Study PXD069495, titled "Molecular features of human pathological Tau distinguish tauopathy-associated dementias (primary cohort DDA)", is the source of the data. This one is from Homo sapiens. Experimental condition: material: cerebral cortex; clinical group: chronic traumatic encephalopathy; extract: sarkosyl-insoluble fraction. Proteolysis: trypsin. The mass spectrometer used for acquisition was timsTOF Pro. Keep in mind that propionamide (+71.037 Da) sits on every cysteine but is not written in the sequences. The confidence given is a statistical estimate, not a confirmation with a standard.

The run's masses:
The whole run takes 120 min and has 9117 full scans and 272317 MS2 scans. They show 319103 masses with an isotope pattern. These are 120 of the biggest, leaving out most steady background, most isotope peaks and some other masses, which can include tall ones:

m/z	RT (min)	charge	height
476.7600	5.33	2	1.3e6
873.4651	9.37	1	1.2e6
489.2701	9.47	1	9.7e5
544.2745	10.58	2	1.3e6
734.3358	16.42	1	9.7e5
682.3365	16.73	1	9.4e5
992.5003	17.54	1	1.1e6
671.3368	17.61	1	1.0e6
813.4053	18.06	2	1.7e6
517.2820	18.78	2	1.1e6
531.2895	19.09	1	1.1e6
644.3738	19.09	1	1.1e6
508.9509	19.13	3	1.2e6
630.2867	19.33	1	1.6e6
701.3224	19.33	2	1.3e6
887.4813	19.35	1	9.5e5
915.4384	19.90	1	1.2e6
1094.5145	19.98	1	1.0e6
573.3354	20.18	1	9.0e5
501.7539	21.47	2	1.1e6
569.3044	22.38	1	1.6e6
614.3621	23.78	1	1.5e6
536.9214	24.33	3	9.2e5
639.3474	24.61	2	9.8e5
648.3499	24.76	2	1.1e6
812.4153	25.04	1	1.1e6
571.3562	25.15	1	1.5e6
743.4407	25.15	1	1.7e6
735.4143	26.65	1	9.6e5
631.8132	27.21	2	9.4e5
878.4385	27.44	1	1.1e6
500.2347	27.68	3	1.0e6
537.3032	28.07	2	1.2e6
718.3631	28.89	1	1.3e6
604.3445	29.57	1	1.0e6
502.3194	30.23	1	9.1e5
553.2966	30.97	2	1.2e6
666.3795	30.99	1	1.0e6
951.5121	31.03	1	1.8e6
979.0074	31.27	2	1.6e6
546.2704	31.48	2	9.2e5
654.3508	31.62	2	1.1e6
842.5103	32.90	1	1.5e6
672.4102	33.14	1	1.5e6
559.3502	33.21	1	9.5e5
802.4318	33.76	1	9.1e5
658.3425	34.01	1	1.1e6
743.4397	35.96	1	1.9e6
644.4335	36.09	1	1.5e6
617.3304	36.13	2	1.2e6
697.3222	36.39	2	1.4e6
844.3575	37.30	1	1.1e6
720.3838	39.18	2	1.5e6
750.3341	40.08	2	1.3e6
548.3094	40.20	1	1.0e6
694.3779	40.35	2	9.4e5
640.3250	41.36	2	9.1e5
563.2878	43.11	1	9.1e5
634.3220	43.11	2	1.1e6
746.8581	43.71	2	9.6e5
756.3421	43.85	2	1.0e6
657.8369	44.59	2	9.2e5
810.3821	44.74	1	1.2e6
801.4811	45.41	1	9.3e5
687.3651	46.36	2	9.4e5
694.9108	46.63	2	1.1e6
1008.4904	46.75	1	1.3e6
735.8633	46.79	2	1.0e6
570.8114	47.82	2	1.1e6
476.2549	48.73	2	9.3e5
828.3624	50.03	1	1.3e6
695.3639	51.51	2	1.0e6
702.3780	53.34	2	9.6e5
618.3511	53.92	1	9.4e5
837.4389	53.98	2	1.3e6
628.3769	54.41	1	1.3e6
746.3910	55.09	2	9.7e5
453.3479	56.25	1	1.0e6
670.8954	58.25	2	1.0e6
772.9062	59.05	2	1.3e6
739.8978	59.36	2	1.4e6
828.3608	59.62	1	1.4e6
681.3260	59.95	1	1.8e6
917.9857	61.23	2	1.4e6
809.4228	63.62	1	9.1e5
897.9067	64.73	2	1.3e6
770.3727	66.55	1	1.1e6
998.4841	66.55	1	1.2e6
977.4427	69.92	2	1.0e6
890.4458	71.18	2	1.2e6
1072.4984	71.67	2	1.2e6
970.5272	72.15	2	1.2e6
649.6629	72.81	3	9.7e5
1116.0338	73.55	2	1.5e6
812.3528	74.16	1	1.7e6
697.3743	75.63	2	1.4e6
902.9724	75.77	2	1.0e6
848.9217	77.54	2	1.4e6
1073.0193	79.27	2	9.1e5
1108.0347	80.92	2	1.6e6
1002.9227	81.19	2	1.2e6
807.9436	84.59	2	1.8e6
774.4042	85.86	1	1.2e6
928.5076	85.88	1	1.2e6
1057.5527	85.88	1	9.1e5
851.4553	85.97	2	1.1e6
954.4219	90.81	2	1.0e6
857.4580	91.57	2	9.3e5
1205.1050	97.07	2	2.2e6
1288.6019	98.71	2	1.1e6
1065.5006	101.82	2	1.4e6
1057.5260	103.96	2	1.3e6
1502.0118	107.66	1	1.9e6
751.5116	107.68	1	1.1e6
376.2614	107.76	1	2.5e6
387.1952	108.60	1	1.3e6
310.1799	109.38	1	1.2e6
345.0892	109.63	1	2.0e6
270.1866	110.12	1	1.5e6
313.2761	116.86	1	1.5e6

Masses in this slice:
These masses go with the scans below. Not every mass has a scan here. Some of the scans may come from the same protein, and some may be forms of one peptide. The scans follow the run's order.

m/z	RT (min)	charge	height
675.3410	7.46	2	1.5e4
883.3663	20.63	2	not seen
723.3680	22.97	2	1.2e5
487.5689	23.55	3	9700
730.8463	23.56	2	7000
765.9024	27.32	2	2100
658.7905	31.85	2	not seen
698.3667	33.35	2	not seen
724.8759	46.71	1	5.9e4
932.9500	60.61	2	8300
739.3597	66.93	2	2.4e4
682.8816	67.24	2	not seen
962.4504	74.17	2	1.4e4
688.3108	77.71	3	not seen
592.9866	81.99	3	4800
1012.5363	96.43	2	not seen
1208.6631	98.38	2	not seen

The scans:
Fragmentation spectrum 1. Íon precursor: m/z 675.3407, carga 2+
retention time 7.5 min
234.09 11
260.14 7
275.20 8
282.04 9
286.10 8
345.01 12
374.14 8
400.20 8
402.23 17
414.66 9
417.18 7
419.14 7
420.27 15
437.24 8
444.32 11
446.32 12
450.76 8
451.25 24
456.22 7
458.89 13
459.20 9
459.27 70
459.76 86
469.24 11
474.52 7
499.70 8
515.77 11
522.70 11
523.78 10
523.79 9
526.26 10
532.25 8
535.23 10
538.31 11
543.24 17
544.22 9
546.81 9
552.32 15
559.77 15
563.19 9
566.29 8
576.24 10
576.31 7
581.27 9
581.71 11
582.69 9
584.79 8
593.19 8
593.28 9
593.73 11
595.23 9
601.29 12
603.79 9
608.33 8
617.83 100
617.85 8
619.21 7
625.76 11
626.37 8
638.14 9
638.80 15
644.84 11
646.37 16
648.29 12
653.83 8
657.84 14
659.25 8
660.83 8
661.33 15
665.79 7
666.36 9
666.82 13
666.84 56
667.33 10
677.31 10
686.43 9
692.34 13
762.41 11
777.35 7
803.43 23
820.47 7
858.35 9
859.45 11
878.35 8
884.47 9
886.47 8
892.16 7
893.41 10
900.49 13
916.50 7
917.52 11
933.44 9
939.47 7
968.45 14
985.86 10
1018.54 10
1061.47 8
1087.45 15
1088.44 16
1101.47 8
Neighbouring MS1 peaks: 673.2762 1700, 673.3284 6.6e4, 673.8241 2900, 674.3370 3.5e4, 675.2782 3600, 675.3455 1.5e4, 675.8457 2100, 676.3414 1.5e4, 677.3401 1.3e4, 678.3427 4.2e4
First choice: unassigned

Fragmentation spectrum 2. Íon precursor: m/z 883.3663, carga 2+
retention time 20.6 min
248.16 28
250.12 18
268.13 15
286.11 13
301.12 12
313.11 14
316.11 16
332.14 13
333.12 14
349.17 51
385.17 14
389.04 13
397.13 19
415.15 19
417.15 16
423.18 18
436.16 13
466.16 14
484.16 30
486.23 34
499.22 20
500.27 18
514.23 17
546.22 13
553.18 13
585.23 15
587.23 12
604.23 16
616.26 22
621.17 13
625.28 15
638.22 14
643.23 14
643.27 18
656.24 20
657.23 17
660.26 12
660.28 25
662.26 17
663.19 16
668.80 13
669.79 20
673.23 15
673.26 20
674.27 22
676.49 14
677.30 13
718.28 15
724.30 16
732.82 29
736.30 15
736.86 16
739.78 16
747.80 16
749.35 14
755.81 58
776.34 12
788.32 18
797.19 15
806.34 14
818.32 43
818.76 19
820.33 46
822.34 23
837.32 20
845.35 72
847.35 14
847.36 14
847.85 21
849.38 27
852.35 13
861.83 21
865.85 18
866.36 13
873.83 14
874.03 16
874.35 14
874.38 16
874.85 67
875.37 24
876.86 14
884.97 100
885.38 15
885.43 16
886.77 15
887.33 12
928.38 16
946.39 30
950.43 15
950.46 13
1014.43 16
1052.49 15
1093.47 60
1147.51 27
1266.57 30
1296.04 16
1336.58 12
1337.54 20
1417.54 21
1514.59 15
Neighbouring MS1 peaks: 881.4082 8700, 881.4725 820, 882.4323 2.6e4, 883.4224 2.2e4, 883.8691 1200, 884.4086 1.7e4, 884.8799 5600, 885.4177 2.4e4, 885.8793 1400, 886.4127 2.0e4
First choice: GPTCNEFTGQCHCR
Certainty: secure
Peak assignments: y6 (845.35), precursor-NH3^2 (874.85), y8 (1093.47), y11^2 (755.81), y2 (349.17), b7 (820.33), y3 (486.23), y7 (946.39), y4 (660.28), b12 (1417.54), b6-NH3 (656.24), b6 (673.26), y5 (788.32), y7-H2O (928.38), y4-NH3 (643.23), y12^2 (806.34), precursor-H2O^2 (874.35), y2-NH3 (332.14), y10-NH3^2 (660.26)

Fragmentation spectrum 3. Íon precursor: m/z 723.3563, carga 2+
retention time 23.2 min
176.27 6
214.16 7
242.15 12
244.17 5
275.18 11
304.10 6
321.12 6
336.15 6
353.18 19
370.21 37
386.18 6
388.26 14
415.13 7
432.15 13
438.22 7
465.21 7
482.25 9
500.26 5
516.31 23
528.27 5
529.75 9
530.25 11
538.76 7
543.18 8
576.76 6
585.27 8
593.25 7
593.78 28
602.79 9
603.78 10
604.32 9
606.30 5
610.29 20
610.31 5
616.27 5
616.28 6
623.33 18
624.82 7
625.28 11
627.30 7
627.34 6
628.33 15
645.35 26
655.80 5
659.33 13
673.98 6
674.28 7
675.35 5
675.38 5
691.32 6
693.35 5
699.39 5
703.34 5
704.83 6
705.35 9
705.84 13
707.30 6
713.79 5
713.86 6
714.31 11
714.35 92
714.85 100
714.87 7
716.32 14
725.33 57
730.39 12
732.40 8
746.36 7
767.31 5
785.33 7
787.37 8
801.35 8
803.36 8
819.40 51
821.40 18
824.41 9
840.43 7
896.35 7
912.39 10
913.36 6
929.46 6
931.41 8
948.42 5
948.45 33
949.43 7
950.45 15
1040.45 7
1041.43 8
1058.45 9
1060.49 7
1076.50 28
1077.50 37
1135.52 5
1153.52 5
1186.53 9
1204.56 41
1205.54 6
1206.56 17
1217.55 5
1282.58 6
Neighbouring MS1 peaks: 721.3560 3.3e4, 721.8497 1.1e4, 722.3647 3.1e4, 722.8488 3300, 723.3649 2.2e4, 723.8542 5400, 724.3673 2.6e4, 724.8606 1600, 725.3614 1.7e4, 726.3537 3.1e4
First choice: QLQQECEQLQK
Certainty: secure
Peak assignments: precursor-NH3^2 (714.85), precursor-H2O^2 (714.35), y6 (819.40), y9 (1204.56), b3 (370.21), y8 M+1 (1077.50), y7 (948.45), y8 (1076.50), y9-H2O^2 (593.78), y5 (645.35), y4 (516.31), b5-NH3 (610.29), b3-NH3 (353.18), y5-NH3 (628.33), y3 (388.26), int. QEC (432.15), y10^2 (659.33), b2 (242.15), y2 (275.18), b7-H2O (912.39), y9-H2O (1186.53), y9^2 (602.79), b8 (1058.45), y8-H2O^2 (529.75), b8-NH3 (1041.43), y7-NH3 (931.41), b6 (801.35), y8^2 (538.76), b8-H2O (1040.45), b5 (627.30), a2 (214.16), b7-NH3 (913.36), int. EC (304.10), y5-H2O (627.34), b10-NH3 (1282.58), b9-H2O (1153.52)

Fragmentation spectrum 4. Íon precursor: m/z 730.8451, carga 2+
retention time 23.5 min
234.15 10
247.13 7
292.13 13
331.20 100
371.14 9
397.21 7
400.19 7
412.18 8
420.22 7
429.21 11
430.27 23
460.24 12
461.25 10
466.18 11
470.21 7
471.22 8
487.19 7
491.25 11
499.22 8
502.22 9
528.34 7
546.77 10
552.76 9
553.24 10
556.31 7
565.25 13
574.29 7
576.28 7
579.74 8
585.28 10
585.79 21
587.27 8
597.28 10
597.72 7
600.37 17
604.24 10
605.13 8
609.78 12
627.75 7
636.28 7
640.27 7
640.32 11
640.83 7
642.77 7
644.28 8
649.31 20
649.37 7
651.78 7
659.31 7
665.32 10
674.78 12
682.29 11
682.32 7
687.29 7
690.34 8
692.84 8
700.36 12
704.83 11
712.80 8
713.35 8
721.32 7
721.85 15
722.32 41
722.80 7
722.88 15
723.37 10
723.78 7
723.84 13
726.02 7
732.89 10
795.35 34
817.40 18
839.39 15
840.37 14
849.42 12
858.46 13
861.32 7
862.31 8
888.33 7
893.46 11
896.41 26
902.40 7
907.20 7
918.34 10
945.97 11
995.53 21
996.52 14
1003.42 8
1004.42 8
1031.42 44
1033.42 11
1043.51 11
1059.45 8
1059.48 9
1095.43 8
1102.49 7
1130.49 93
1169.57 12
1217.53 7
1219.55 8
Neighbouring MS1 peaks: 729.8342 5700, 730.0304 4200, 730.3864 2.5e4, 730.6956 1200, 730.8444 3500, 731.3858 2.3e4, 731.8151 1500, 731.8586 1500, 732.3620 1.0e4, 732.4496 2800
First choice: YQCHEEGLVPSK
Certainty: secure
Peak assignments: y3 (331.20), b9 (1130.49), b8 (1031.42), precursor-NH3^2 (722.32), y4 (430.27), y9 (995.53), y11^2 (649.31), y6 (600.37), y8 (858.46), b2 (292.13), y10 (1169.57), b3 (466.18), y11-H2O^2 (640.32), y2 (234.15), b7 (918.34), y10^2 (585.28), a9 (1102.49), y10-H2O^2 (576.28), b6 (861.32)

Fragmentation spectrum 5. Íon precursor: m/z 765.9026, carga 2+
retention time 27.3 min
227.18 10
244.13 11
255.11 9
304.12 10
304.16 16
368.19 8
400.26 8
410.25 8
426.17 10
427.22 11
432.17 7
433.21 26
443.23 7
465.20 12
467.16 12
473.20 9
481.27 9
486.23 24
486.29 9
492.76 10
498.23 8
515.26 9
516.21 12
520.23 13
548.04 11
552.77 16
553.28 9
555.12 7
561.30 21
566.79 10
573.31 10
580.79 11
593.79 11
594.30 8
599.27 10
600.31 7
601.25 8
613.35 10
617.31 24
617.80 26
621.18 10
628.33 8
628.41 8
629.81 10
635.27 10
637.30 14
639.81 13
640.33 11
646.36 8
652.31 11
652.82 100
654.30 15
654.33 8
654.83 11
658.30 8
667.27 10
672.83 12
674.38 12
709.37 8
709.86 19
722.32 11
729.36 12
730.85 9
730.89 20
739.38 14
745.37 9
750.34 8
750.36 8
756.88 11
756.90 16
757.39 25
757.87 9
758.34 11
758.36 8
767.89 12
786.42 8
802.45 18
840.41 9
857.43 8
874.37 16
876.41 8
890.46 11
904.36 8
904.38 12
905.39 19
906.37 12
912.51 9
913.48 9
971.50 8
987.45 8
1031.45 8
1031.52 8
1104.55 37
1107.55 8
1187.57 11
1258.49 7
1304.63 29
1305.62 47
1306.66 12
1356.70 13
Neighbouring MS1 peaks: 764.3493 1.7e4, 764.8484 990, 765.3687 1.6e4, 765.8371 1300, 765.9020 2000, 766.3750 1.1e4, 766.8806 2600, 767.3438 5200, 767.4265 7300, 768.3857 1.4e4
First choice: LIAECQQLKEER
Certainty: secure
Peak assignments: y10^2 (652.82), y8 (1104.55), y10 (1304.63), y3 (433.21), precursor-NH3^2 (757.39), y9^2 (617.31), y4 (561.30), y6 (802.45), y2 (304.16), precursor-H2O^2 (756.90), y8^2 (552.77), b11 (1356.70), y5 (674.38), b6 (729.36), b2 (227.18), y7-H2O (912.51), b7-NH3 (840.41), y7-NH3 (913.48), y11^2 (709.37), b7 (857.43)

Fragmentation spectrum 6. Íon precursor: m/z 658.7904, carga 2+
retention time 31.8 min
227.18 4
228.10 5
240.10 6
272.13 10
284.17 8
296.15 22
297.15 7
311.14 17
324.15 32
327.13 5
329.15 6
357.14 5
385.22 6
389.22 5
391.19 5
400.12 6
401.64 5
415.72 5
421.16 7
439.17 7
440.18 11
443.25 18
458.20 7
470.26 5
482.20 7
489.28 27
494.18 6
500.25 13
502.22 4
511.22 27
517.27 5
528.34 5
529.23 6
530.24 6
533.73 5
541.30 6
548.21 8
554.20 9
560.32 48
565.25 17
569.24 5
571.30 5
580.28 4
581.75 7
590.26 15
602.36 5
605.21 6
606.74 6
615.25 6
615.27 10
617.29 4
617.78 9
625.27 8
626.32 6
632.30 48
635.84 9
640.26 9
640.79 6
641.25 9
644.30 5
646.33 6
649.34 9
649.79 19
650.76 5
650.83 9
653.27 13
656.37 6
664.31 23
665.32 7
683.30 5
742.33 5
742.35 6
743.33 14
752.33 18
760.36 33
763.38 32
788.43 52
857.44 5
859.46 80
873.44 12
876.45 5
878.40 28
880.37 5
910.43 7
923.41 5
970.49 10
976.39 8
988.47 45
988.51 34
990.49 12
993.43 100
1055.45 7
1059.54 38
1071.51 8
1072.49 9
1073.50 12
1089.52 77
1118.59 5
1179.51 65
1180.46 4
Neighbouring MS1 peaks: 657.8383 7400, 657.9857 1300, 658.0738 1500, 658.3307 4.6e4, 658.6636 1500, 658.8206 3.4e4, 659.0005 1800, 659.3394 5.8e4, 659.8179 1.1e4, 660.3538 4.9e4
First choice: HWDDVVCESR
Certainty: secure
Peak assignments: y8 (993.43), y9 (1179.51), y6 (763.38), b2 (324.15), y7 (878.40), y5 (664.31), a2 (296.15), precursor-H2O^2 (649.79), b6 (752.33), y4 (565.25), y9^2 (590.26), b5 (653.27), b4 (554.20), y4-NH3 (548.21), y8-NH3 (976.39), a5 (625.27), b3 (439.17), b3-H2O (421.16), y9-NH3^2 (581.75), y3 (391.19), b5^2 (327.13)
Probably co-isolated: LITDLQDQNQK (2+, m/z 658.35): b2 (227.18), y4 (517.27), y5 (632.30), y6 (760.36), y7 (873.44), y8 (988.47), y9 (1089.52)

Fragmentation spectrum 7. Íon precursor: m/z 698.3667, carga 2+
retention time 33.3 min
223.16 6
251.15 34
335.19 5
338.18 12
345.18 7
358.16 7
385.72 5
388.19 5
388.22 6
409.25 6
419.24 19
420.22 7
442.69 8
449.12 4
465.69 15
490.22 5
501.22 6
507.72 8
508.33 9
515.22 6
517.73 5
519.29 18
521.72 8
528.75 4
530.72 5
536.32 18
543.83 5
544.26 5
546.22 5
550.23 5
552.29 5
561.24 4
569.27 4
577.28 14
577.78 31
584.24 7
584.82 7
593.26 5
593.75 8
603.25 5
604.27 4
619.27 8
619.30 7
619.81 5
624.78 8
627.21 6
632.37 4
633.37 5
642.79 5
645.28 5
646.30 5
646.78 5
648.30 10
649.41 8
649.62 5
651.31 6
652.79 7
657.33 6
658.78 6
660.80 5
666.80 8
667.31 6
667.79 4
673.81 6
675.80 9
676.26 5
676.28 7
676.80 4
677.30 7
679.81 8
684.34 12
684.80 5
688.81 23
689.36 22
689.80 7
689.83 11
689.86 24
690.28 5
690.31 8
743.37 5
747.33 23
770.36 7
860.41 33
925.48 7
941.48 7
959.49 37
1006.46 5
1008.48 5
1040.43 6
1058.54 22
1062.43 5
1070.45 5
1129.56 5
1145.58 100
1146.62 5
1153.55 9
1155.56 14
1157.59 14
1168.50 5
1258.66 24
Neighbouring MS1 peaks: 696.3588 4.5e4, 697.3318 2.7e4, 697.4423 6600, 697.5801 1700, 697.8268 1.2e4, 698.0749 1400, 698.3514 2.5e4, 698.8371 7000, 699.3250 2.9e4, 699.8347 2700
First choice: HLSVVLQEEEGR
Certainty: secure
Peak assignments: y10 (1145.58), y8 (959.49), b2 (251.15), y7 (860.41), precursor-NH3^2 (689.86), y11 (1258.66), y6 (747.33), y9 (1058.54), precursor-H2O^2 (689.36), b4-H2O (419.24), b5 (536.32), b3 (338.18), a5 (508.33), y5 (619.27), b6 (649.41), y8-H2O (941.48), a2 (223.16), y4 (490.22)

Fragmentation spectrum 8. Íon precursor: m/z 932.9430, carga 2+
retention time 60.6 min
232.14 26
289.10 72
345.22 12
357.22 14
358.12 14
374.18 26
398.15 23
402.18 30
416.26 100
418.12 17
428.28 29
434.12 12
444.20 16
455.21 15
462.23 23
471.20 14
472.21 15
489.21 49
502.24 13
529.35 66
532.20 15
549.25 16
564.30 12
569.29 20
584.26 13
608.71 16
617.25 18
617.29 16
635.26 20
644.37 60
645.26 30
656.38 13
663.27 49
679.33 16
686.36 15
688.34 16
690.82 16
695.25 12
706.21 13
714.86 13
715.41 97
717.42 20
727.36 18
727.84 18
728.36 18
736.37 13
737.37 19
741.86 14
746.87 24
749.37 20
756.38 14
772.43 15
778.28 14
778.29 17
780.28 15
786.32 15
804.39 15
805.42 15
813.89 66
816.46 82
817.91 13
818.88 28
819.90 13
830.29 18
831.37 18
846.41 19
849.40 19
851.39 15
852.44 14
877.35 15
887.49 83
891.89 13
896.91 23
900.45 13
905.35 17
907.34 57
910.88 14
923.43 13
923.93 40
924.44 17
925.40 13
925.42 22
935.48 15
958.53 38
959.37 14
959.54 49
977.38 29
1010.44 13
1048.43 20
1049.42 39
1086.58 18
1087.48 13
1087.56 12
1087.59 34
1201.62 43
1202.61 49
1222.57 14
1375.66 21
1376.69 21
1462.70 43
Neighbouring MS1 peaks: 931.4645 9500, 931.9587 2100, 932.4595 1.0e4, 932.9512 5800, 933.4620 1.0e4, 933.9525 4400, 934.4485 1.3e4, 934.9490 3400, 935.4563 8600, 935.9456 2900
First choice: CGGLSCN[Deamidated]GAAATADLALGR selected as M+1
Certainty: probable
Peak assignments: y4 (416.26), y7 (715.41), y9 (887.49), y8 (816.46), b3 (289.10), y5 (529.35), y6 (644.37), y13 M+1 (1202.61), b6 (663.27), b5 (489.21), y10 M+1 (959.54), y13 (1201.62), y15 (1462.70), precursor-NH3^2 (923.93), y10 (958.53), y12 M+1 (1087.59), b4 (402.18), b6-H2O (645.26), b10 (977.38), y2 (232.14), a4 (374.18), y14 (1375.66), b11 (1048.43), a6 (635.26), y12 (1086.58), b7 (778.29), y14^2 (688.34), y14-H2O^2 (679.33), b10-H2O (959.37), b5-H2O (471.20), precursor-H2O^2 (923.43), y3 (345.22)

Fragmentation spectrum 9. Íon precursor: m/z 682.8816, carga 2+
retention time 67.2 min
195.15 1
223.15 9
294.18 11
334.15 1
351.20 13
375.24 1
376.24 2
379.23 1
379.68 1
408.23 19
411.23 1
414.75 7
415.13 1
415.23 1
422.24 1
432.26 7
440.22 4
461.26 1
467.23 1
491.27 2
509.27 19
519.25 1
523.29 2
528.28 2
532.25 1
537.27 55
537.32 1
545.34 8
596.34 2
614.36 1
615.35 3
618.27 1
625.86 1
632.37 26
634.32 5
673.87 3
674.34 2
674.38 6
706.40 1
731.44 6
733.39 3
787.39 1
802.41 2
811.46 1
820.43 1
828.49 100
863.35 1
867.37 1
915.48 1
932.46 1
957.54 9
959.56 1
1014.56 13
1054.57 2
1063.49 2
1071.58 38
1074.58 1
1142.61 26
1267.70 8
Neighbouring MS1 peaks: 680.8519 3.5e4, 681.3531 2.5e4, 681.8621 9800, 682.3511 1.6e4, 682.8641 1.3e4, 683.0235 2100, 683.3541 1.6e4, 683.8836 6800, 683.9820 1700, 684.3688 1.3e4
First choice: unidentified

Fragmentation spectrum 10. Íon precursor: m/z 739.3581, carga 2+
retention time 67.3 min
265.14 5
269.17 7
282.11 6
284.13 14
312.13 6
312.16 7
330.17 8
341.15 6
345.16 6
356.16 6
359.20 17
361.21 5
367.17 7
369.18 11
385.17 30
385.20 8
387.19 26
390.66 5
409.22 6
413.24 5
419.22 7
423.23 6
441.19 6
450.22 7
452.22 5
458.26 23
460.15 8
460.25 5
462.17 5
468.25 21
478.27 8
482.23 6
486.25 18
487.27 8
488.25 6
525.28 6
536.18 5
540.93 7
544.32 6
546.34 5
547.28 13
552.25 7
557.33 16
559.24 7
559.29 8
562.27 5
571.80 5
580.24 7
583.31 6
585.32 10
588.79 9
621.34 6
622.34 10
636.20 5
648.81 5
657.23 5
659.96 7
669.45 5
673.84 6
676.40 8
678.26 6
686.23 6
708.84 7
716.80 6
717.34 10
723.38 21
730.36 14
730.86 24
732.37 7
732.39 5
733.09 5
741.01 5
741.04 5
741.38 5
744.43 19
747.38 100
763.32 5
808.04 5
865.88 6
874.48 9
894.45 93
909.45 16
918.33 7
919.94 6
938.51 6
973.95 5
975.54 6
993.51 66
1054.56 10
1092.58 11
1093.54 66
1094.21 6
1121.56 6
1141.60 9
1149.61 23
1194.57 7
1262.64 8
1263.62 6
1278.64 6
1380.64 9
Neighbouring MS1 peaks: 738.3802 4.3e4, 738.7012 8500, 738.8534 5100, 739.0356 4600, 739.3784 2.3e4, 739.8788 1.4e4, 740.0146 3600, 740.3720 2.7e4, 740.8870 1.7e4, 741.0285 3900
First choice: PGETPSWTGSGFVR
Certainty: secure
Peak assignments: y10 (1093.54), b4 (385.17), precursor-NH3^2 (730.86), y7 (723.38), y8 (909.45), b3 (284.13), precursor-H2O^2 (730.36), y10^2 (547.28), y6 (622.34), y11-H2O^2 (588.79), y13 (1380.64), y4 (478.27), y11 (1194.57), b4-H2O (367.17), b5 (482.23)

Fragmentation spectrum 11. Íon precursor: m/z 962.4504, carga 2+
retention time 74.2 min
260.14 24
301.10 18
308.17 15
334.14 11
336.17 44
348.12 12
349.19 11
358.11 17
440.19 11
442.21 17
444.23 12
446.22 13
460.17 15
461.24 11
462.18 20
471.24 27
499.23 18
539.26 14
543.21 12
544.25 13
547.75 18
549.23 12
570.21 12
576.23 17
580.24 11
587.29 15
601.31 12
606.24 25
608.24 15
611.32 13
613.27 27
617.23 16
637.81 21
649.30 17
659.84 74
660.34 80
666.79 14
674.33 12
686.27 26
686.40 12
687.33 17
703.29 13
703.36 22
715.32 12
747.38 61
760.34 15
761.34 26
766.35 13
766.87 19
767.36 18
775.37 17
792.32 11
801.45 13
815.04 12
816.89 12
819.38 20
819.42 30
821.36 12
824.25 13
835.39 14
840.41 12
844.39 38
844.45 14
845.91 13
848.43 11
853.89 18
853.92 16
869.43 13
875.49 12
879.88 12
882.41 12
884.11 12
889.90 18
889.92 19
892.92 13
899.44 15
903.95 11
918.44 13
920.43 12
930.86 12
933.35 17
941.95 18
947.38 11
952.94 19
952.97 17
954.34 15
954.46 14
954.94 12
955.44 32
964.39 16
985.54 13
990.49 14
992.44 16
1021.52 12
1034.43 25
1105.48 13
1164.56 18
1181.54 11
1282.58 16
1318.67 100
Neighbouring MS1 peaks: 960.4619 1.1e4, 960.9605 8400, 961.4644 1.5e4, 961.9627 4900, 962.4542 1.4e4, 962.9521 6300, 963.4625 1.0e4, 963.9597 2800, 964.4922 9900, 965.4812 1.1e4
First choice: TWCGSPPYAAPELFEGK
Certainty: probable
Peak assignments: y12 (1318.67), y12^2 M+1 (660.34), y12^2 (659.84), y7 (819.42), b9 (1034.43), b5 (606.24), a2 (260.14), y13^2 (703.36), b3 (462.18), b6 (703.29), b10 (1105.48), y11^2 (611.32)

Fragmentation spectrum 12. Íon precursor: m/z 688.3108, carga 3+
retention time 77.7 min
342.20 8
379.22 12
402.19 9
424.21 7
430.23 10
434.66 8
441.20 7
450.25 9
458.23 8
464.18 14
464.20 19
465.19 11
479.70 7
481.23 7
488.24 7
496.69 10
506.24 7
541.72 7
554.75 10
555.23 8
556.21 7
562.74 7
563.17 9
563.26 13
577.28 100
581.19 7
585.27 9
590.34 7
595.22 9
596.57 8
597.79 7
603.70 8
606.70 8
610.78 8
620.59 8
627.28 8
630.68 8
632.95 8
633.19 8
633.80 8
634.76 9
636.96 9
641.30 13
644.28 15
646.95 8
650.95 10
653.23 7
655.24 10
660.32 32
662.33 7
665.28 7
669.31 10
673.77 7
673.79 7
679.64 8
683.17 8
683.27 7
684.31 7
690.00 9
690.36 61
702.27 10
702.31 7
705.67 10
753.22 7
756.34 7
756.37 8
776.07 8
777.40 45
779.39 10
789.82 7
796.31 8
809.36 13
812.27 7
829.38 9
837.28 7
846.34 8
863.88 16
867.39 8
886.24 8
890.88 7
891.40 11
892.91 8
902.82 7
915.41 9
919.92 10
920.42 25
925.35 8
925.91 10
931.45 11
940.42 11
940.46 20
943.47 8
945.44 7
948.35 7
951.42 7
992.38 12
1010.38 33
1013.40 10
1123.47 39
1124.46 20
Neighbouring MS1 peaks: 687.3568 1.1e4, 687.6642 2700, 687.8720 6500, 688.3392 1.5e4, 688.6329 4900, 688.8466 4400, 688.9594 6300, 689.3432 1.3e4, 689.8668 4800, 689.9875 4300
First choice: SDAYDHYSAIYSLLCDR
Certainty: probable
Peak assignments: y4 (577.28), y5 (690.36), y6 (777.40), b10 (1123.47), b9 (1010.38), y7 (940.46), y3 (464.20), b9-H2O (992.38), b9-H2O^2 (496.69), b11-H2O^2 (634.76), y12^2 (756.37), y10-NH3^2 (597.79)

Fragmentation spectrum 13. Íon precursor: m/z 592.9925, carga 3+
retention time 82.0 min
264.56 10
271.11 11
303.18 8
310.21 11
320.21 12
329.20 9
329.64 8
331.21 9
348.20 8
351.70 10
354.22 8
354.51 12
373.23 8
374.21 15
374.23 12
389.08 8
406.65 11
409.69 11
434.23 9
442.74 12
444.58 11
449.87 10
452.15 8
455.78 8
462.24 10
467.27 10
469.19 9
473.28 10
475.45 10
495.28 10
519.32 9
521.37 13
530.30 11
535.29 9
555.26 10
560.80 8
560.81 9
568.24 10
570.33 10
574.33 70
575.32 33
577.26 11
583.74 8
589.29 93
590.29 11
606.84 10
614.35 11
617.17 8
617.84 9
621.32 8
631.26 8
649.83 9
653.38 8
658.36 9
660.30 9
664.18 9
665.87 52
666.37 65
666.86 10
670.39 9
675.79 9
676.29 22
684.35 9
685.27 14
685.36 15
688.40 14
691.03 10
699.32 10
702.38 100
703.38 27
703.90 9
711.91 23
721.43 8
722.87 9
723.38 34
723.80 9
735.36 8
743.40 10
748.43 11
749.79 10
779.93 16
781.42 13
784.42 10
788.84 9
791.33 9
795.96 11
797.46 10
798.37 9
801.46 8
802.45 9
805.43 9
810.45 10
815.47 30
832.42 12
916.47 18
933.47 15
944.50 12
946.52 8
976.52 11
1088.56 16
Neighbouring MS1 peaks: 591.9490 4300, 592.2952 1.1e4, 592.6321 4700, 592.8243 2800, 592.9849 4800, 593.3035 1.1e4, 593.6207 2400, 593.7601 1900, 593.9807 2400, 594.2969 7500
First choice: EGPAPLHFLLLTDTPR
Certainty: probable
Peak assignments: y6 (702.38), y5 (589.29), y7 (815.47), y12^2 (711.91), y6-NH3 (685.36), b9-H2O (944.50), y14^2 (795.96), int. PLHF (495.28), y6^2 (351.70), y10^2 (606.84), y7-H2O (797.46), b7-H2O (684.35), y8-H2O^2 (455.78), int. PLH (348.20)

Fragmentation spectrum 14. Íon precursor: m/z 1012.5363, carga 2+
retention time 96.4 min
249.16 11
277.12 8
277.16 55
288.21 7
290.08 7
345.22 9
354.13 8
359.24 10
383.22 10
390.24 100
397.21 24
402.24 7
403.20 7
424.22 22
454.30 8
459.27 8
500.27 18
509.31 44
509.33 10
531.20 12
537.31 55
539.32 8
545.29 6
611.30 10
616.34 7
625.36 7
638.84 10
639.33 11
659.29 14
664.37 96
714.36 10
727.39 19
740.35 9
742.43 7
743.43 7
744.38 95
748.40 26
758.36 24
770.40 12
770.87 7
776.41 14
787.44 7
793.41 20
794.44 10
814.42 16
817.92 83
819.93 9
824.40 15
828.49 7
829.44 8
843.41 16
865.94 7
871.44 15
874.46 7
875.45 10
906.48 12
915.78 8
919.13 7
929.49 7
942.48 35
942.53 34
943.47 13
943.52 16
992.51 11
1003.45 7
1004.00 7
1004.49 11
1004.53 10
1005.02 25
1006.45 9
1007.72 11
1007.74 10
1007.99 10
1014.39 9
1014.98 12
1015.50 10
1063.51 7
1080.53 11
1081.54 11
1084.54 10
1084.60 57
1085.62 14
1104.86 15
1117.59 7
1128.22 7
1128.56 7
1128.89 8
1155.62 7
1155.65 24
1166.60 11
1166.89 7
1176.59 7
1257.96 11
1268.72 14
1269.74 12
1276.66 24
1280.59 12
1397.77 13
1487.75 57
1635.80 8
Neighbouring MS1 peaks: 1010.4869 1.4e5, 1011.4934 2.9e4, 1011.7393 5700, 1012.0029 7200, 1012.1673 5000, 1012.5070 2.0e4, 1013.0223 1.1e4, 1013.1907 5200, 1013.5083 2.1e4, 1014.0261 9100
First choice: YLIFPNPVCLEPGISYK
Certainty: secure
Peak assignments: b3 (390.24), y6 (664.37), y13^2 (744.38), y14^2 (817.92), y13 (1487.75), b2 (277.16), b4 (537.31), a4 (509.31), b6 (748.40), y11 (1276.66), y3 (397.21), y7 (793.41), y8 (906.48), a2 (249.16), y11^2 M+1 (639.33), y9 (1080.53), y11^2 (638.84), b5-H2O (616.34), y15^2 (874.46), precursor-NH3^2 (1004.00), y15-NH3^2 (865.94), y9-NH3 (1063.51)

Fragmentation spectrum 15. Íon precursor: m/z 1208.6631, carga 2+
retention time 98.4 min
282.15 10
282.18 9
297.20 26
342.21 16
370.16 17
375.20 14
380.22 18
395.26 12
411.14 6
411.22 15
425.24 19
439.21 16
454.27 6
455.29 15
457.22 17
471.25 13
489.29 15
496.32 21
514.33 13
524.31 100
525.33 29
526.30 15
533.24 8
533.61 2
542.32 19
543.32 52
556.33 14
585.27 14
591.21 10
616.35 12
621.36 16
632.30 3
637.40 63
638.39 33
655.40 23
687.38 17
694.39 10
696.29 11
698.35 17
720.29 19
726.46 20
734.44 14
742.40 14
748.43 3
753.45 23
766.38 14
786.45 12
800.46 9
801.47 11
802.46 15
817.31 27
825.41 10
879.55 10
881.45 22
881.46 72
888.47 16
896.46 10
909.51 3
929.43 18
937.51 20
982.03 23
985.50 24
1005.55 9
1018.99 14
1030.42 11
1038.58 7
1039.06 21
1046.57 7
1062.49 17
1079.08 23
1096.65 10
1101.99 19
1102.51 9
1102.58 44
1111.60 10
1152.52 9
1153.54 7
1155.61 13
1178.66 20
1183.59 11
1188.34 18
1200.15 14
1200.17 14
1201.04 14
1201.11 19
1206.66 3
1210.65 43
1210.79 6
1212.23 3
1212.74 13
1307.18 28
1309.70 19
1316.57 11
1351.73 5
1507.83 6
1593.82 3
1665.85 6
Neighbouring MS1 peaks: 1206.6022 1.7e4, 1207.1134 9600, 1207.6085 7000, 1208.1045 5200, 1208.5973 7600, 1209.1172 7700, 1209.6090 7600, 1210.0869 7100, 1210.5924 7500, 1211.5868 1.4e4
First choice: VLELSIPASAEQIQHLAGAIAER
Certainty: secure
Peak assignments: b5-H2O (524.31), y17^2 (881.46), b6-H2O (637.40), y21^2 (1102.58), b6 (655.40), y9 (937.51), y11 (1178.66), b5 (542.32), y7 (687.38), b3 (342.21), b4 (455.29), y3 (375.20), b7-H2O (734.44), precursor-NH3^2 (1200.15), y4-NH3 (471.25), a5 (514.33), y6 (616.35), int. IPA (282.18), y8 (800.46), b13 (1351.73), y15 (1593.82)

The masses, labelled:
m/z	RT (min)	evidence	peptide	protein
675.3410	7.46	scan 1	unknown	-
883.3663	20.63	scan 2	GPTCNEFTGQCHCR	LAMB2
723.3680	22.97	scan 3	QLQQECEQLQK	SIK3
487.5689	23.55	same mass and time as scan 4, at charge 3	YQCHEEGLVPSK	LAMB2
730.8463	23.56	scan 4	YQCHEEGLVPSK	LAMB2
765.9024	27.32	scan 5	LIAECQQLKEER	SIK3
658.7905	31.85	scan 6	HWDDVVCESR	LAMB2
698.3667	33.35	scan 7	HLSVVLQEEEGR	MTMR10
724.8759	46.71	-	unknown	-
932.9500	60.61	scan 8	CGGLSCN[Deamidated]GAAATADLALGR selected as M+1	LAMB2
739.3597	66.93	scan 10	PGETPSWTGSGFVR	LAMB2
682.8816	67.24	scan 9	unknown	-
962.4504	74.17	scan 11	TWCGSPPYAAPELFEGK	SIK3
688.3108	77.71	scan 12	SDAYDHYSAIYSLLCDR	SIK3
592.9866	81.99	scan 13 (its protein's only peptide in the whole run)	EGPAPLHFLLLTDTPR	GAREM2 (rests on one peptide)
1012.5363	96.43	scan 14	YLIFPNPVCLEPGISYK	LAMB2
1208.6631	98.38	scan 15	VLELSIPASAEQIQHLAGAIAER	LAMB2

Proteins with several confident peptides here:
- Scans 2, 4, 6, 8, 10, 14 and 15: 7 peptides of Laminin subunit beta-2 (LAMB2, P55268). These scans cover residues 196-205, 588-601, 674-690, 747-758, 1104-1117, 1437-1455 and 1540-1562 of its 1798 residues.
- Scans 3, 5, 11 and 12: 4 peptides of Serine/threonine-protein kinase SIK3 (SIK3, Q9Y2K2). These scans cover residues 221-237, 329-340, 369-385 and 650-660 of its 1321 residues.